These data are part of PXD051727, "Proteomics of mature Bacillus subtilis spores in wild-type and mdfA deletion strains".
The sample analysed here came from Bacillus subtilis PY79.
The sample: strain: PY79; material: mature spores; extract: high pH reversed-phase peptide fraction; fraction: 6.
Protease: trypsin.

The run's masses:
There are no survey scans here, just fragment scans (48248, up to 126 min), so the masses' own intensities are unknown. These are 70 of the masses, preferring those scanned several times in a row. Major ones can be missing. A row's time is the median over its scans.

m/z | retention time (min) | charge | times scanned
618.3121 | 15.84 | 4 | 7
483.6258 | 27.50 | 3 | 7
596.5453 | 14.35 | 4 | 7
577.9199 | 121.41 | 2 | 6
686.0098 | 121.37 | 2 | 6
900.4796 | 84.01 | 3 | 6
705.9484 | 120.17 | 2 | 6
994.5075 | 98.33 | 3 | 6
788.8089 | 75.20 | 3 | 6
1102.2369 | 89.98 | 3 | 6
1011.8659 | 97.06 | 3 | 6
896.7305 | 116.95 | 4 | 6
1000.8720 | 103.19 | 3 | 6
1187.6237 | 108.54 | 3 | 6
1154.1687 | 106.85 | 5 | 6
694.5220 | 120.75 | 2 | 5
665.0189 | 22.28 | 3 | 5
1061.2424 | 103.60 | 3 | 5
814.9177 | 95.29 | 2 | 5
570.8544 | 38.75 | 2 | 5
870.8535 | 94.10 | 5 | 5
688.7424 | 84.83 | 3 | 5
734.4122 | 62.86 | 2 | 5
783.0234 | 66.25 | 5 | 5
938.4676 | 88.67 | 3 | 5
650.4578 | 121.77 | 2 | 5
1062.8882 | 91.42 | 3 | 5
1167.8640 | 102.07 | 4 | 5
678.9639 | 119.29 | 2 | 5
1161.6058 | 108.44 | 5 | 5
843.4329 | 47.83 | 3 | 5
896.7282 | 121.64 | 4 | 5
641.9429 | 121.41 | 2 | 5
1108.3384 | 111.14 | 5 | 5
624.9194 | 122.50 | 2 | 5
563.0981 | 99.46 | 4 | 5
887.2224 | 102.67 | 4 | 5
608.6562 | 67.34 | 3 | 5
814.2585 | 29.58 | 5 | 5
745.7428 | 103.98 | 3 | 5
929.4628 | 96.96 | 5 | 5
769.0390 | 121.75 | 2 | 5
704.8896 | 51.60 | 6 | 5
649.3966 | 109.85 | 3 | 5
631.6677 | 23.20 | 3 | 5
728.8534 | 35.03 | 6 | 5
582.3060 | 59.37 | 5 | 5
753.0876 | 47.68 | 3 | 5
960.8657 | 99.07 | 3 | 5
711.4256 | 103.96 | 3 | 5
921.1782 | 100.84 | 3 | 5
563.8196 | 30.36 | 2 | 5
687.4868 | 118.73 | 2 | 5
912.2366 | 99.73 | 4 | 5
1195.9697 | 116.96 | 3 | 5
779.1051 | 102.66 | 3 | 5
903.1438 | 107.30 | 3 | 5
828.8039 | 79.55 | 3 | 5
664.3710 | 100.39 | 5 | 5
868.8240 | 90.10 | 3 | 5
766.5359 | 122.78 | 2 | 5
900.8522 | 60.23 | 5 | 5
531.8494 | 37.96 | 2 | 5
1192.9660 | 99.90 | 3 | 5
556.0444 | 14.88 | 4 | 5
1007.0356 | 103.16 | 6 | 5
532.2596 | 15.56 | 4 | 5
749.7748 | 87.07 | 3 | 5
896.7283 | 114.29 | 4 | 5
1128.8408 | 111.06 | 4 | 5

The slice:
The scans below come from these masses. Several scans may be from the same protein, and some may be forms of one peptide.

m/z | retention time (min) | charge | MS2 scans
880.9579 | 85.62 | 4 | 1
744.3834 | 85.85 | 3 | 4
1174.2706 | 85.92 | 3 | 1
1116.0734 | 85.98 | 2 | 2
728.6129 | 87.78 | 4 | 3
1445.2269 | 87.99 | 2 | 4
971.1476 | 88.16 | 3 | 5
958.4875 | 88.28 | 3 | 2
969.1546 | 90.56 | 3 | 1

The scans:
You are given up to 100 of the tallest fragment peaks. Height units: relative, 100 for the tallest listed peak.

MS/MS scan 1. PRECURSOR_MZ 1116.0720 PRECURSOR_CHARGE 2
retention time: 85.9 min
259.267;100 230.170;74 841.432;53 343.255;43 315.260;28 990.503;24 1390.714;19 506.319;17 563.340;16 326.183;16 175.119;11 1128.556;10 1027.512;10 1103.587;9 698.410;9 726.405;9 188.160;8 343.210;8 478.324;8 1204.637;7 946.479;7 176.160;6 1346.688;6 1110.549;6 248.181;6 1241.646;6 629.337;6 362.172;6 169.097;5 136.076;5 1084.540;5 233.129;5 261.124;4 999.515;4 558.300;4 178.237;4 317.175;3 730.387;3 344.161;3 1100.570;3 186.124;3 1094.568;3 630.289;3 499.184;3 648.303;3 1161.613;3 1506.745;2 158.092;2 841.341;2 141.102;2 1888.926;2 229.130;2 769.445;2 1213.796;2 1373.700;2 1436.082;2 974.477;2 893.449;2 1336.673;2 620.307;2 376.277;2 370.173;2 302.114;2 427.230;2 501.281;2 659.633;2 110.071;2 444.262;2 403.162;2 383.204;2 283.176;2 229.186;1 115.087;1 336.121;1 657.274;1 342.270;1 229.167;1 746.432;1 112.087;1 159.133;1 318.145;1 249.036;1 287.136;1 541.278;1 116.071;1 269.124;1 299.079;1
Leading candidate: [TMT6plex]-LYGYDWTLPYTAGGTPAR 0.99
Fragment matches:
imm(R-17)	112.09
imm(Y)	136.08
internal PA-28	141.10
y1-17	158.09
internal PA	169.10
y1	175.12
y2-17	229.13
cleaved tag	230.17
internal PY-28	233.13
internal PY	261.12
internal TAGG	287.14
internal DW	302.11
a1	315.26
y3-17	326.18
internal GYD	336.12
y3	343.21
b1	343.26
internal PYT-18	344.16
internal PYT	362.17
internal DWT	403.16
y4-17	427.23
y4	444.26
a2	478.32
internal YGYD	499.18
y5	501.28
b2	506.32
y6-17	541.28
y6	558.30
b3	563.34
y7	629.34
a4	698.41
b4	726.41
y8	730.39
b5	841.43
y9	893.45
y10	990.50
a6	999.52
b6	1027.51
a7	1100.57
y11	1103.59
b7-18	1110.55
b7	1128.56
y12	1204.64
b8	1241.65
y13-17	1373.70
y13	1390.71
b15	1888.93

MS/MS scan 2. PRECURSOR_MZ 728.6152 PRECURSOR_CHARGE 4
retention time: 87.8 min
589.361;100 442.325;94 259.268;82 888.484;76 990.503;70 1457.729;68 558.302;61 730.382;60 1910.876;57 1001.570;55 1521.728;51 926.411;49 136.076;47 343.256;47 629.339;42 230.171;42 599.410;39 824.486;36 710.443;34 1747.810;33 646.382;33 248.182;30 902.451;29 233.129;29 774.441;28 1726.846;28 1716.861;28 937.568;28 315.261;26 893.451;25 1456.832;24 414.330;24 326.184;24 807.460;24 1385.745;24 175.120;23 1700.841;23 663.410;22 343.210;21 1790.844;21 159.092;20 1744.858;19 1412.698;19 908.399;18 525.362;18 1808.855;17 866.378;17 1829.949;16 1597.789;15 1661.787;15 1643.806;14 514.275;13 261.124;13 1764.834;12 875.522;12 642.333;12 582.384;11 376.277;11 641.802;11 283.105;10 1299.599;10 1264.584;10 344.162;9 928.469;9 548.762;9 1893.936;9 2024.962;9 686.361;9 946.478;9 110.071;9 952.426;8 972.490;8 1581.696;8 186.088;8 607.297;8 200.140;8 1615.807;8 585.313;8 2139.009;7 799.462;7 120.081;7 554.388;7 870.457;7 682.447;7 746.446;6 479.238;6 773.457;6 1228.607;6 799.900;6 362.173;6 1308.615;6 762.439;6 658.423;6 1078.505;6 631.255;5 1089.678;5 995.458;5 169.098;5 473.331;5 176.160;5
Relative to scan 1, the neutral mass is about 680.30 Da heavier. Recurring here: scan 1's b1, y1, y3, y6, y7, y8, y9 and y10. Shifted by that mass: that scan's b5 to 1521.73 (b11 here), b7 to 1808.86 (b13 here).
Leading candidate: [TMT6plex]-IVM[Oxidation]GQNLYGYDWTLPYTAGGTPAR plus a sodium ion in place of a proton (+21.982 Da), site not determined 0.90
Fragment matches:
imm(Y)	136.08
imm(W)	159.09
internal PA	169.10
y1	175.12
internal GQ	186.09
cleaved tag	230.17
internal PY-28	233.13
internal PY	261.12
a1	315.26
y3-17	326.18
y3	343.21
b1	343.26
internal PYT-18	344.16
internal PYT	362.17
a2	414.33
b2	442.33
b3-64	525.36
y6	558.30
b4-64	582.38
b3	589.36
y7	629.34
b4	646.38
b5-64	710.44
y8	730.38
a5	746.45
b5	774.44
b6-64	824.49
b6	888.48
y9	893.45
b7-64	937.57
y10-18	972.49
y10	990.50
b7	1001.57
b11-64	1457.73
b11	1521.73
b12-64	1643.81
b13-64	1744.86
y16	1747.81
b13-18	1790.84
b13	1808.86
y17	1910.88

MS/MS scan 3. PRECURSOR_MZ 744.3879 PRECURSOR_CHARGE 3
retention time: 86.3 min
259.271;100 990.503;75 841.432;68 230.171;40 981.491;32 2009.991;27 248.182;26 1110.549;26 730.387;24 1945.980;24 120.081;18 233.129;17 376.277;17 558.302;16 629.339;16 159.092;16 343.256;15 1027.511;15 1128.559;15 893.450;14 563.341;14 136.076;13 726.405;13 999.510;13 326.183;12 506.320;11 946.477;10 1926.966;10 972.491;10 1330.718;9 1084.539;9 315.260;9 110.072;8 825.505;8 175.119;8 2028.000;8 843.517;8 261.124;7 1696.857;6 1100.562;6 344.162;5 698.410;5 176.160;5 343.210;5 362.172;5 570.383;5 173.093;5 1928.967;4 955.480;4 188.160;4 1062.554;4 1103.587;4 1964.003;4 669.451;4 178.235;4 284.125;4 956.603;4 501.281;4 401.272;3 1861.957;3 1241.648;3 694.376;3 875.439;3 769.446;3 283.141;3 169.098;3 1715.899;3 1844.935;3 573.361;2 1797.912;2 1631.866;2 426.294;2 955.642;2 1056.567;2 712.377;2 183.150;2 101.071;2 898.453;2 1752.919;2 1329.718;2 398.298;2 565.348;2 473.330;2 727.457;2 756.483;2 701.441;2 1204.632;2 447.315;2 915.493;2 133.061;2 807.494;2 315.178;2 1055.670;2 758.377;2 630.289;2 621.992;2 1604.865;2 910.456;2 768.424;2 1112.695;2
Same neutral mass as scan 1, in a different charge state and at about the same time. The peaks in common include scan 1's y5, y6, y7, y8, y9, y10, y11 and y12.
Leading candidate: [TMT6plex]-LYGYDWTLPYTAGGTPAR 0.90
Fragment matches:
imm(Y)	136.08
imm(W)	159.09
internal PA	169.10
internal TA	173.09
y1	175.12
cleaved tag	230.17
internal PY-28	233.13
internal PY	261.12
a1	315.26
y3-17	326.18
y3	343.21
b1	343.26
internal PYT-18	344.16
internal PYT	362.17
y5	501.28
b2	506.32
y6	558.30
b3	563.34
y7	629.34
a4	698.41
y8-18	712.38
b4	726.41
y8	730.39
b5	841.43
y9-18	875.44
y9	893.45
y10-18	972.49
y10	990.50
b6	1027.51
a7	1100.56
y11	1103.59
b7-18	1110.55
b7	1128.56
y12	1204.63
b8	1241.65

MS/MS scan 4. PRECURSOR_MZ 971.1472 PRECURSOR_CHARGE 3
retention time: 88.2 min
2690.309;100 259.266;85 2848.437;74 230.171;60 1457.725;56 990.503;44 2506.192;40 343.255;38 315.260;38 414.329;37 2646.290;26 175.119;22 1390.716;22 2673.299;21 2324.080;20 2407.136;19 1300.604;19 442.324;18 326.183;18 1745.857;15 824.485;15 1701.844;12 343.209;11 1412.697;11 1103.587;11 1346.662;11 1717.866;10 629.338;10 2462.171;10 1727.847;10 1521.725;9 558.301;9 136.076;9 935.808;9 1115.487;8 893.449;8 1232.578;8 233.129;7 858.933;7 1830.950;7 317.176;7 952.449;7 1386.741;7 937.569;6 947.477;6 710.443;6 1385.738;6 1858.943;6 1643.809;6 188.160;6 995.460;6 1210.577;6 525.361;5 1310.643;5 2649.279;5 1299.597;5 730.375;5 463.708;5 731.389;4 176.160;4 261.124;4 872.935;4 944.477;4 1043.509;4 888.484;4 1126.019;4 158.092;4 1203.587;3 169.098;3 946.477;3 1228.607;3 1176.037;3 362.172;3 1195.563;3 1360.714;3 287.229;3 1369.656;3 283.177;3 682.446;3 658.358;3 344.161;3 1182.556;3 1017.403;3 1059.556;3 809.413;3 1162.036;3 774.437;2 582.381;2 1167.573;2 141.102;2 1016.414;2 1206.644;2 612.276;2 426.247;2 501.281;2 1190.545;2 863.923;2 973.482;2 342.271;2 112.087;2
Same neutral mass as scan 2, at another charge and at about the same time. Recurring here: that scan's b6, b11, y1, y3, y6, y7, y9 and y10.
Leading candidate: [TMT6plex]-IVM[Oxidation]GQNLYGYDWTLPYTAGGTPAR and a sodium ion in place of a proton (+21.982 Da), position not fixed by the fragments 0.90
Fragment matches:
imm(R-17)	112.09
imm(Y)	136.08
y1-17	158.09
y1	175.12
cleaved tag	230.17
a1	315.26
y3-17	326.18
y3	343.21
b1	343.26
internal PYT-18	344.16
internal PYT	362.17
a2	414.33
y4-18	426.25
b2	442.32
y5	501.28
b3-64	525.36
y6	558.30
b4-64	582.38
y7	629.34
b5-64	710.44
b5	774.44
b6-64	824.49
b6	888.48
y9	893.45
b7-64	937.57
y10-17	973.48
y10	990.50
y11	1103.59
y21^2	1162.04
y13	1390.72
b11-64	1457.73
b11	1521.73
b12-64	1643.81
b22-17	2649.28

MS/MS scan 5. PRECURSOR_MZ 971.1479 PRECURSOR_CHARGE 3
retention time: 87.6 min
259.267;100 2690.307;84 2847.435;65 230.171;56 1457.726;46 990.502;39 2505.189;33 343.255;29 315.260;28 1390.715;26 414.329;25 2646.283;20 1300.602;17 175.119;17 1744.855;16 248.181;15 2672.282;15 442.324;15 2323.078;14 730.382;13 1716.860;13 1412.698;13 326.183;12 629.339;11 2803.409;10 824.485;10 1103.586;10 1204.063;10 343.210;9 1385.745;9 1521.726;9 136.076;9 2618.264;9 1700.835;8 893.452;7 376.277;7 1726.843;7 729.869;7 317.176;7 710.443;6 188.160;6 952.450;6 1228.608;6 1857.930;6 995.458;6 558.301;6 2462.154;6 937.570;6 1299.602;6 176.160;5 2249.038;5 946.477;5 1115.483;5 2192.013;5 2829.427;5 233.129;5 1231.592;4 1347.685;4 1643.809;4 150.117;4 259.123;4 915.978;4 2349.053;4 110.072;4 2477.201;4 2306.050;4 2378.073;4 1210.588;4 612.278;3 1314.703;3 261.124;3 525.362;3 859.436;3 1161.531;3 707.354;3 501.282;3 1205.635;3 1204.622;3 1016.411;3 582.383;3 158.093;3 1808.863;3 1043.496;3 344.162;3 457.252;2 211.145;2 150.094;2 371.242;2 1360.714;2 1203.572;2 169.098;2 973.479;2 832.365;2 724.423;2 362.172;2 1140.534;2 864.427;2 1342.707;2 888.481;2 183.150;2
The same precursor as scan 4. Shared peaks include that scan's y3, y5, y6, y7, y9, y10, y11 and y13.
Leading candidate: [TMT6plex]-IVM[Oxidation]GQNLYGYDWTLPYTAGGTPAR plus a sodium ion in place of a proton (+21.982 Da), site not determined 0.90
Fragment matches:
imm(Y)	136.08
y1-17	158.09
y1	175.12
cleaved tag	230.17
a1	315.26
y3-17	326.18
y3	343.21
b1	343.26
internal PYT-18	344.16
internal PYT	362.17
a2	414.33
b2	442.32
y5	501.28
b3-64	525.36
y6	558.30
b4-64	582.38
y7	629.34
b5-64	710.44
y8	730.38
b6-64	824.49
b6	888.48
y9	893.45
b7-64	937.57
y10-17	973.48
y10	990.50
y11	1103.59
y13	1390.72
b11-64	1457.73
b11	1521.73
b12-64	1643.81
b13-64	1744.86
b13	1808.86
b14-64	1857.93
y20-17	2249.04
y21-17	2306.05
y21	2323.08
y23-64	2505.19

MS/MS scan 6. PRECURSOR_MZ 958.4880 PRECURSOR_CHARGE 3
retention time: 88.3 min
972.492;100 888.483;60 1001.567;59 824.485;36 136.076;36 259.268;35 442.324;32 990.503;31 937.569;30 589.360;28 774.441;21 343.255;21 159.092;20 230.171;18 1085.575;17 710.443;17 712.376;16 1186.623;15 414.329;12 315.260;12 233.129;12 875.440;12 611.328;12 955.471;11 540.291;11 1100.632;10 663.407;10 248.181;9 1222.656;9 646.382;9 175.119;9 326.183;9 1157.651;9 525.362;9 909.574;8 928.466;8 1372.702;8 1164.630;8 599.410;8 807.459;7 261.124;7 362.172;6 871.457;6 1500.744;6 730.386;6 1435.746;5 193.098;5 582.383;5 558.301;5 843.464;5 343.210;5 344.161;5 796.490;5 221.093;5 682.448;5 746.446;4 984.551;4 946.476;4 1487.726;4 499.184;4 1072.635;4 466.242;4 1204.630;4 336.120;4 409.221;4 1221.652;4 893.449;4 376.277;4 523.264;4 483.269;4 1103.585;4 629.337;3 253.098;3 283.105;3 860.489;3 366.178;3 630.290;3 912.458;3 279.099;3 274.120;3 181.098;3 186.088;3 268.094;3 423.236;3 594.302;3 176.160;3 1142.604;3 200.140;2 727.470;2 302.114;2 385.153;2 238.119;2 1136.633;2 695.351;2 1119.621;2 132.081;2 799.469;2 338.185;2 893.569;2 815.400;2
Relative to scan 3, this peptide measures about 642.30 Da heavier. The peaks in common include scan 3's y3, y6, y7, y8, y9, y10, y11 and y12.
Leading candidate: [TMT6plex]-IVMGQNLYGYDWTLPYTAGGTPAR 0.90
Fragment matches:
imm(Y)	136.08
imm(W)	159.09
y1	175.12
internal GQ	186.09
internal YG-28	193.10
internal YG	221.09
cleaved tag	230.17
internal PY-28	233.13
internal PY	261.12
internal DW-28	274.12
internal YD	279.10
internal DW	302.11
a1	315.26
y3-17	326.18
internal GYD	336.12
y3	343.21
b1	343.26
internal PYT-18	344.16
internal PYT	362.17
a2	414.33
b2	442.32
y5-18	483.27
internal YGYD	499.18
y6-18	540.29
y6	558.30
y12-17^2	594.30
y7-18	611.33
y7	629.34
y8-18	712.38
y8	730.39
y9-18	875.44
y9	893.45
y10-18	972.49
y10	990.50
y11-18	1085.58
y11	1103.59
y12-18	1186.62
y12	1204.63
y13-18	1372.70
y14-18	1487.73

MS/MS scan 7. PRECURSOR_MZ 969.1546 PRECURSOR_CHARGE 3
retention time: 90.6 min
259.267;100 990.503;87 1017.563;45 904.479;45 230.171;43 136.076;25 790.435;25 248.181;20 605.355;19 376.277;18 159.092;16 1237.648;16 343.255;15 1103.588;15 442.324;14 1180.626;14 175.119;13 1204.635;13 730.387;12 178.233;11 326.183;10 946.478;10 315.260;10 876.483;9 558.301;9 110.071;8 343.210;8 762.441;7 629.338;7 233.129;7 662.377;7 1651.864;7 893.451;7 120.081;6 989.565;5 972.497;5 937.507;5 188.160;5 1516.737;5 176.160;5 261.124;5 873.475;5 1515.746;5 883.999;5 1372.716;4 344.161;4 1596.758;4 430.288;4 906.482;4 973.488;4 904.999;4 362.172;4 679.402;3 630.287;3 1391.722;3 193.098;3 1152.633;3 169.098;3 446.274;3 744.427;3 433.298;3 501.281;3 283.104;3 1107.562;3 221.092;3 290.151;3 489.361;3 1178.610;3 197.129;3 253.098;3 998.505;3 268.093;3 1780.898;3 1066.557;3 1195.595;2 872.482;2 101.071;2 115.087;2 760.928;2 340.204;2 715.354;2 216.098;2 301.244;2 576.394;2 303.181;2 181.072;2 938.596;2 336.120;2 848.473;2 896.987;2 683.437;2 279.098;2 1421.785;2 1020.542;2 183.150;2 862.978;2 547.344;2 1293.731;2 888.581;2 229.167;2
Against scan 6, the neutral mass is about 32.00 Da heavier. Recurring here: scan 6's y3, y6, y7, y8, y9, y10, y11 and y12.
Leading candidate: [TMT6plex]-IVM[Dioxidation]GQNLYGYDWTLPYTAGGTPAR 0.90
Fragment matches:
imm(Q)	101.07
imm(Y)	136.08
imm(W)	159.09
internal PA	169.10
y1	175.12
internal YG-28	193.10
internal GGT	216.10
internal YG	221.09
cleaved tag	230.17
internal PY-28	233.13
internal PY	261.12
internal YD	279.10
a1	315.26
y3-17	326.18
internal GYD	336.12
y3	343.21
b1	343.26
internal PYT-18	344.16
internal PYT	362.17
b2	442.32
y5	501.28
y6	558.30
b3	605.36
y7	629.34
b4	662.38
y8	730.39
a5	762.44
b5	790.44
a6	876.48
y9	893.45
b6	904.48
y10-18	972.50
a7	989.57
y10	990.50
b7	1017.56
y11	1103.59
a8	1152.63
b8	1180.63
y12	1204.64
b9	1237.65
y13-18	1372.72
b11	1515.75
b11 isotope	1516.74

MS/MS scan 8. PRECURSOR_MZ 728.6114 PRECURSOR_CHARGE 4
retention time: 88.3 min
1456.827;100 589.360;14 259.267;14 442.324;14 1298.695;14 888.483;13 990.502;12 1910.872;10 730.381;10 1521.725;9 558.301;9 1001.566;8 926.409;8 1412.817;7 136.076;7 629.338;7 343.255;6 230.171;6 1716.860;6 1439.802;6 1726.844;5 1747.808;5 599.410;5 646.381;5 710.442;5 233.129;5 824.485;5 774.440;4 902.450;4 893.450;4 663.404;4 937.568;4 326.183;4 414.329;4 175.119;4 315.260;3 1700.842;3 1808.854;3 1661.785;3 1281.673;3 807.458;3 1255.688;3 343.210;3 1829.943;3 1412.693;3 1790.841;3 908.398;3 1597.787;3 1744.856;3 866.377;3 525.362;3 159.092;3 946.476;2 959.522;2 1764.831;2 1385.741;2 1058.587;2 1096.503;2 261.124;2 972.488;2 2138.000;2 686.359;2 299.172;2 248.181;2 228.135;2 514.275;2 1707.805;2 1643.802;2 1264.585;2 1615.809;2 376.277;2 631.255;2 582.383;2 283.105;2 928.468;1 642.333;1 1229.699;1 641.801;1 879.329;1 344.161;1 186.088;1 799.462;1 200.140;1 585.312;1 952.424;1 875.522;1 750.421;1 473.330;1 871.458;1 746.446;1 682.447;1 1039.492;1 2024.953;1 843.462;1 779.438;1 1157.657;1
The same neutral mass as scan 4, in a different charge state and at about the same time. Recurring here: that scan's b6, b11, y1, y3, y6, y7, y9 and y10.
Leading candidate: [TMT6plex]-IVM[Oxidation]GQNLYGYDWTLPYTAGGTPAR with a sodium ion in place of a proton (+21.982 Da); the site is not settled 0.90
Fragment matches:
imm(Y)	136.08
imm(W)	159.09
y1	175.12
internal AGG	186.09
cleaved tag	230.17
a1	315.26
y3-17	326.18
y3	343.21
b1	343.26
a2	414.33
b2	442.32
b3-64	525.36
y6	558.30
b4-64	582.38
b3	589.36
y7	629.34
b4	646.38
b5-64	710.44
y8	730.38
a5	746.45
b5	774.44
b6-64	824.49
b6-17	871.46
b6	888.48
y9	893.45
b7-64	937.57
y10-18	972.49
y10	990.50
b7	1001.57
b9-64	1157.66
b11	1521.73
b12-64	1643.80
b12	1707.81
b13-64	1744.86
y16	1747.81
b13-18	1790.84
b13	1808.85
y17	1910.87
y19	2138.00

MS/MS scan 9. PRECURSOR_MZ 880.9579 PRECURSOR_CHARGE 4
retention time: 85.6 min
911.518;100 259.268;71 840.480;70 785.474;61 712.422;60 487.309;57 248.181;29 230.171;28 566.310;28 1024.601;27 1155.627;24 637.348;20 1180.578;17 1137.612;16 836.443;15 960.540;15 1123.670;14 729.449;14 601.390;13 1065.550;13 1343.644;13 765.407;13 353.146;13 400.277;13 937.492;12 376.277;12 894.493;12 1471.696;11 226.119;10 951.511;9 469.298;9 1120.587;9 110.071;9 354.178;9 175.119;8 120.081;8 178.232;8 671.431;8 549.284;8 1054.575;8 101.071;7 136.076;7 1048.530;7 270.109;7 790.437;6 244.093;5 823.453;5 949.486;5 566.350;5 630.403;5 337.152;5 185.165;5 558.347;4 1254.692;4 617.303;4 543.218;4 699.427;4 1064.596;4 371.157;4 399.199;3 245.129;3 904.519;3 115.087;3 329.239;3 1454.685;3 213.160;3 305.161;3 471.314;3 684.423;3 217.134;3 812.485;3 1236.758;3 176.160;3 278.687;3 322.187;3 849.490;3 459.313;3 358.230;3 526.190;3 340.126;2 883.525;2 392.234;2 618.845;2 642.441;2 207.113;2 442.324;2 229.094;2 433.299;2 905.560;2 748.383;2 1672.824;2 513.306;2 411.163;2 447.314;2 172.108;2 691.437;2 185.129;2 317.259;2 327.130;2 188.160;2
Leading candidate: [TMT6plex]-AVSPQQAIVIADQNNASIQYDQTAQAPFFR 0.99
Fragment matches:
imm(Q)	101.07
imm(F)	120.08
imm(Y)	136.08
y1	175.12
internal AI	185.13
internal IV-28	185.17
internal IV	213.16
internal PF-28	217.13
internal PQ	226.12
internal NN	229.09
cleaved tag	230.17
internal DQ	244.09
internal PF	245.13
y2-17	305.16
y2	322.19
internal PQQ	354.18
b2	400.28
a3	459.31
b3-18	469.30
b3	487.31
y4-17	549.28
y4	566.31
b4-18	566.35
y5	637.35
a5	684.42
b5	712.42
y6-17	748.38
y6	765.41
a6	812.49
b6-17	823.45
y7	836.44
b6	840.48
a7	883.53
b7-17	894.49
b7	911.52
y8	937.49
b8	1024.60
y9-17	1048.53
y9	1065.55
b9	1123.67
y10	1180.58
b10	1236.76
y11	1343.64
y12-17	1454.69
y12	1471.70

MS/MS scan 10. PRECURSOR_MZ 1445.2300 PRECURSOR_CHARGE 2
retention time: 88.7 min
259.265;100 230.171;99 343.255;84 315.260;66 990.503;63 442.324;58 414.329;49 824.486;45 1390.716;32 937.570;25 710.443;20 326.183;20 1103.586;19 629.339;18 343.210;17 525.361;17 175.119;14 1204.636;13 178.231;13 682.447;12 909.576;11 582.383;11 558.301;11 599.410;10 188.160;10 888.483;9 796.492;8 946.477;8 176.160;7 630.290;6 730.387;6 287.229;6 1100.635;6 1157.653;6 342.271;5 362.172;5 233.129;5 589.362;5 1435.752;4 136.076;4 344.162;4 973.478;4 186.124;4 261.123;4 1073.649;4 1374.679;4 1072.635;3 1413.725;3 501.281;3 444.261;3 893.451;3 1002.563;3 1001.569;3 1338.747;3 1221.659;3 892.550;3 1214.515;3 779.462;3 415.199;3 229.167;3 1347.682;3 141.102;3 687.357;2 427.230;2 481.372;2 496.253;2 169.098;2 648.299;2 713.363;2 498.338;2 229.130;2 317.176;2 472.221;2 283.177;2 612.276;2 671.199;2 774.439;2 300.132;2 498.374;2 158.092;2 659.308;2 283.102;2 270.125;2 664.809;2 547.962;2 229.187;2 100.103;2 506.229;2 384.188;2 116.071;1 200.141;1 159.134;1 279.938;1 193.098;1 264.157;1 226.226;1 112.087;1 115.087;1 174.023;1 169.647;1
Compared with scan 6, this peptide measures about 16.00 Da heavier. The peaks in common include scan 6's y3, y6, y7, y8, y9, y10, y11 and y12.
Leading candidate: [TMT6plex]-IVM[Oxidation]GQNLYGYDWTLPYTAGGTPAR 0.99
Fragment matches:
imm(R-17)	112.09
imm(Y)	136.08
internal PA-28	141.10
y1-17	158.09
internal PA	169.10
y1	175.12
y2-17	229.13
cleaved tag	230.17
internal PY-28	233.13
internal PY	261.12
internal GQN	300.13
a1	315.26
y3-17	326.18
y3	343.21
b1	343.26
internal PYT-18	344.16
internal PYT	362.17
a2	414.33
y4-17	427.23
b2	442.32
y4	444.26
y5	501.28
b3-64	525.36
y6	558.30
b4-64	582.38
b3	589.36
y7	629.34
b5-64	710.44
y8-17	713.36
y8	730.39
b5	774.44
b6-64	824.49
b6	888.48
y9	893.45
b7-64	937.57
y10-17	973.48
y10	990.50
b7	1001.57
b8-64	1100.64
y11	1103.59
b9-64	1157.65
y12	1204.64
b9	1221.66
y13	1390.72
b11-64	1435.75

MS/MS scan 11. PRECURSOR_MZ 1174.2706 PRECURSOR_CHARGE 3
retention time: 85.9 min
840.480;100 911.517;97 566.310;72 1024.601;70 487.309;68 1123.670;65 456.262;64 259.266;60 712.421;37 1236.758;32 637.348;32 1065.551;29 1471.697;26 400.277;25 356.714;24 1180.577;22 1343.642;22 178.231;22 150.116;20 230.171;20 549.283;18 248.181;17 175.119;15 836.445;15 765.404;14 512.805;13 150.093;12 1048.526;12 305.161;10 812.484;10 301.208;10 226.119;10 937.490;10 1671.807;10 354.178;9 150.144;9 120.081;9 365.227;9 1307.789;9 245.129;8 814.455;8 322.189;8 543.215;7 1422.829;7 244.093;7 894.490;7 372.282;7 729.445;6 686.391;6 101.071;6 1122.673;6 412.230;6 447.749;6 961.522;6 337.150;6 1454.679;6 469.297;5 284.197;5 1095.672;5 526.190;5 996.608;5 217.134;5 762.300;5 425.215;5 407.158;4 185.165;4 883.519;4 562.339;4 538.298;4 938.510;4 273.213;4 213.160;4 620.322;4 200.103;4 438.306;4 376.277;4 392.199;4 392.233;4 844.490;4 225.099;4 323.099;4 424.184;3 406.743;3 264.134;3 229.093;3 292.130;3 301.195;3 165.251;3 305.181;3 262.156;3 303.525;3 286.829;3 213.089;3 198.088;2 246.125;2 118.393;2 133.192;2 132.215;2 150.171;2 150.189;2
The same neutral mass as scan 9, in a different charge state and at about the same time. The peaks in common include scan 9's y5, y6, y7, y8, y9, y10, y11 and y12.
Leading candidate: [TMT6plex]-AVSPQQAIVIADQNNASIQYDQTAQAPFFR 0.99
Fragment matches:
imm(Q)	101.07
imm(F)	120.08
y1	175.12
internal IV-28	185.17
internal QA	200.10
internal IV	213.16
internal PF-28	217.13
internal PQ	226.12
internal NN	229.09
cleaved tag	230.17
internal DQ	244.09
internal PF	245.13
internal QY-28	264.13
a1	273.21
internal AIV	284.20
internal QY	292.13
b1	301.21
y2-17	305.16
y2	322.19
internal PQQ	354.18
a2	372.28
internal PFF	392.20
b2	400.28
internal QYD	407.16
internal PQQA	425.22
b3-18	469.30
b3	487.31
internal PQQAI	538.30
y4-17	549.28
y4	566.31
y5-17	620.32
y5	637.35
b5	712.42
y6	765.40
a6	812.48
y7	836.45
b6	840.48
a7	883.52
b7-17	894.49
b7	911.52
y8	937.49
a8	996.61
b8	1024.60
y9-17	1048.53
y9	1065.55
a9	1095.67
b9	1123.67
y10	1180.58
b10	1236.76
b11	1307.79
y11	1343.64
b12	1422.83
y12-17	1454.68
y12	1471.70
y14	1671.81

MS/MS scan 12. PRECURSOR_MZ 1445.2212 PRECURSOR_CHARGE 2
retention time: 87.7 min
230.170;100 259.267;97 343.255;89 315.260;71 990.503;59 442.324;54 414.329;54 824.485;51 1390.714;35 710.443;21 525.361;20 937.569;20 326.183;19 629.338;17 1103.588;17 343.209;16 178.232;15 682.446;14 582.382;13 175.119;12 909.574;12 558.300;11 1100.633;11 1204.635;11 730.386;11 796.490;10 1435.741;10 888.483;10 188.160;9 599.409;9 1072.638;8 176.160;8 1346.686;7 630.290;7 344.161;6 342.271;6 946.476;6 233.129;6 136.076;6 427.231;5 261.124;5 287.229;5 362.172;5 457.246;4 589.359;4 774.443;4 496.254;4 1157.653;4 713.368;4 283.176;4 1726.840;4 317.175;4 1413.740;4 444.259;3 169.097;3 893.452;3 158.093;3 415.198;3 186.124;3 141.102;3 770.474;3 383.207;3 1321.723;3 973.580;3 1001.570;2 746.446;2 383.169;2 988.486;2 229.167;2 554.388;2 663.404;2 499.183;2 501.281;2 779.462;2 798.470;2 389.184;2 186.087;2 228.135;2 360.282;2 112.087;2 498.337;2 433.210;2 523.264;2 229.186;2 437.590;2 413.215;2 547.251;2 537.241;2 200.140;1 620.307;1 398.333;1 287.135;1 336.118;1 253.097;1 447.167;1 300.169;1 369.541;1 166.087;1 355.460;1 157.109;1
The same precursor as scan 10. Shared peaks include scan 10's y6, y7, y8, y9, y10, y11, y12 and y13.
Leading candidate: [TMT6plex]-IVM[Oxidation]GQNLYGYDWTLPYTAGGTPAR 0.99
Fragment matches:
imm(R-17)	112.09
imm(Y)	136.08
internal PA-28	141.10
y1-18	157.11
y1-17	158.09
internal PA	169.10
y1	175.12
internal GQ	186.09
internal NL-28	200.14
internal NL	228.14
cleaved tag	230.17
internal PY-28	233.13
internal PY	261.12
internal TAGG	287.14
a1	315.26
y3-17	326.18
internal GYD	336.12
y3	343.21
b1	343.26
internal PYT-18	344.16
internal PYT	362.17
internal GQNL	413.22
a2	414.33
y4-17	427.23
internal PYTA	433.21
b2	442.32
y4	444.26
internal M[Oxidation]GQN	447.17
internal YGYD	499.18
y5	501.28
b3-64	525.36
internal PYTAGG	547.25
y6	558.30
b4-64	582.38
b3	589.36
y7	629.34
b5-64	710.44
y8	730.39
a5	746.45
b5	774.44
b6-64	824.49
b6	888.48
y9	893.45
b7-64	937.57
y10	990.50
b7	1001.57
b8-64	1100.63
y11	1103.59
b9-64	1157.65
y12	1204.64
y13	1390.71
b11-64	1435.74

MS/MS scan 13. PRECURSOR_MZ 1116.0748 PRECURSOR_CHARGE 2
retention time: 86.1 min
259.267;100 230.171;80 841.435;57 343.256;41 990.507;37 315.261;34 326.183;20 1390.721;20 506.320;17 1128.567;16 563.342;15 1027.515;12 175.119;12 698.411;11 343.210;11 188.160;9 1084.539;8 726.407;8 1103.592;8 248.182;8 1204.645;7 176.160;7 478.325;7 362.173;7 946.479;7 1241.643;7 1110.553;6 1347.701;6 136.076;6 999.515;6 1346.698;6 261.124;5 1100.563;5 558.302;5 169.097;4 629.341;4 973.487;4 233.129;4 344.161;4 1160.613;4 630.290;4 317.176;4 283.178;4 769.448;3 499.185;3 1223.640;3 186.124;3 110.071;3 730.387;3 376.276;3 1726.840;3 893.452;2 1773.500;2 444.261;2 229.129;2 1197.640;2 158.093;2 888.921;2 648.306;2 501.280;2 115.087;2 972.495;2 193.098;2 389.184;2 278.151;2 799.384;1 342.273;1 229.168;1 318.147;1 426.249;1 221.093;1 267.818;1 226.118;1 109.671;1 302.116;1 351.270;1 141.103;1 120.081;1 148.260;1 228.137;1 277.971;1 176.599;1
Same precursor as scan 1 and at about the same time. Shared peaks include scan 1's y6, y7, y8, y9, y10, y11, y12 and y13.
Leading candidate: [TMT6plex]-LYGYDWTLPYTAGGTPAR 0.99
Fragment matches:
imm(Y)	136.08
internal PA-28	141.10
y1-17	158.09
internal PA	169.10
y1	175.12
internal YG-28	193.10
internal YG	221.09
y2-17	229.13
cleaved tag	230.17
internal PY-28	233.13
internal PY	261.12
internal DW	302.12
a1	315.26
y3-17	326.18
y3	343.21
b1	343.26
internal PYT-18	344.16
internal PYT	362.17
y4-18	426.25
y4	444.26
a2	478.33
internal YGYD	499.19
y5	501.28
b2	506.32
y6	558.30
b3	563.34
y7	629.34
a4	698.41
b4	726.41
y8	730.39
b5	841.44
y9	893.45
y10-18	972.50
y10-17	973.49
y10	990.51
a6	999.52
b6	1027.52
a7	1100.56
y11	1103.59
b7-18	1110.55
b7	1128.57
y12	1204.65
b8-18	1223.64
b8	1241.64
y13	1390.72

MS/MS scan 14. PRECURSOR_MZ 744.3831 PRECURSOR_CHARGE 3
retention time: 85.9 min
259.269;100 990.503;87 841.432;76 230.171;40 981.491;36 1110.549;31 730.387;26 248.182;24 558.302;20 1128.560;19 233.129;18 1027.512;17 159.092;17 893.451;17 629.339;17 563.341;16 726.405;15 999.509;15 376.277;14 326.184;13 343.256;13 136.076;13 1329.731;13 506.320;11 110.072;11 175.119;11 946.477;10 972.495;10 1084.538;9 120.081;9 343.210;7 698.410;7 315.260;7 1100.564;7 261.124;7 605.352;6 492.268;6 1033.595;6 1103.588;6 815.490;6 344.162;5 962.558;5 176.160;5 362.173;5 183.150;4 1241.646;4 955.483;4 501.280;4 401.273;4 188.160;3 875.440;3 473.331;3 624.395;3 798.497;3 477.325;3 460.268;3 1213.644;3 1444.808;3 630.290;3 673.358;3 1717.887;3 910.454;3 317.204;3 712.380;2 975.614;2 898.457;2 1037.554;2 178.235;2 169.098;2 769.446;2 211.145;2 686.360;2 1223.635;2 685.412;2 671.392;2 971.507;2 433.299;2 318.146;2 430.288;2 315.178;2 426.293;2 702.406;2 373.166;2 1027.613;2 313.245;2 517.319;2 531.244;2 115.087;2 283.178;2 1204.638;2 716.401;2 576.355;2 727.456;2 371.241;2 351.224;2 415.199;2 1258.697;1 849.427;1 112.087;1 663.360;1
The same neutral mass as scan 1, in a different charge state and at about the same time. Shared peaks include scan 1's y5, y6, y7, y8, y9, y10, y11 and y12.
Leading candidate: [TMT6plex]-LYGYDWTLPYTAGGTPAR 0.99
Fragment matches:
imm(R-17)	112.09
imm(Y)	136.08
imm(W)	159.09
internal PA	169.10
y1	175.12
internal LP-28	183.15
internal LP	211.15
cleaved tag	230.17
internal PY-28	233.13
internal PY	261.12
a1	315.26
y3-17	326.18
y3	343.21
b1	343.26
internal PYT-18	344.16
internal PYT	362.17
y5	501.28
b2	506.32
y6	558.30
b3	563.34
y7	629.34
a4	698.41
y8-18	712.38
b4	726.41
y8	730.39
b5	841.43
y9-18	875.44
y9	893.45
y10-18	972.50
y10	990.50
b6	1027.51
a7	1100.56
y11	1103.59
b7-18	1110.55
b7	1128.56
y12	1204.64
a8	1213.64
b8-18	1223.64
b8	1241.65

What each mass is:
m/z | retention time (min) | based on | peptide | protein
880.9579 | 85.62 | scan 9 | [TMT6plex]-AVSPQQAIVIADQNNASIQYDQTAQAPFFR | sleL
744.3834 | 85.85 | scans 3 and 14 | [TMT6plex]-LYGYDWTLPYTAGGTPAR | sleL
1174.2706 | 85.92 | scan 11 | [TMT6plex]-AVSPQQAIVIADQNNASIQYDQTAQAPFFR | sleL
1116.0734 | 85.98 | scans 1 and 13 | [TMT6plex]-LYGYDWTLPYTAGGTPAR | sleL
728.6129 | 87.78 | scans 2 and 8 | [TMT6plex]-IVM[Oxidation]GQNLYGYDWTLPYTAGGTPAR + a sodium ion in place of a proton (+21.982 Da) (site open) | sleL
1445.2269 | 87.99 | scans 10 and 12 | [TMT6plex]-IVM[Oxidation]GQNLYGYDWTLPYTAGGTPAR | sleL
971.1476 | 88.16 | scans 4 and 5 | [TMT6plex]-IVM[Oxidation]GQNLYGYDWTLPYTAGGTPAR with a sodium ion in place of a proton (+21.982 Da); the site is not settled | sleL
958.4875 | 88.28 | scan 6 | [TMT6plex]-IVMGQNLYGYDWTLPYTAGGTPAR | sleL
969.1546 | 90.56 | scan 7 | [TMT6plex]-IVM[Dioxidation]GQNLYGYDWTLPYTAGGTPAR | sleL

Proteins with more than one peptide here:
- Scans 1, 2, 3, 4, 5, 6, 7, 8, 9, 10, 11, 12, 13 and 14: 3 peptides of Cortical fragment-lytic enzyme (sleL, P37531). These scans cover residues 316-369 of its 431 residues.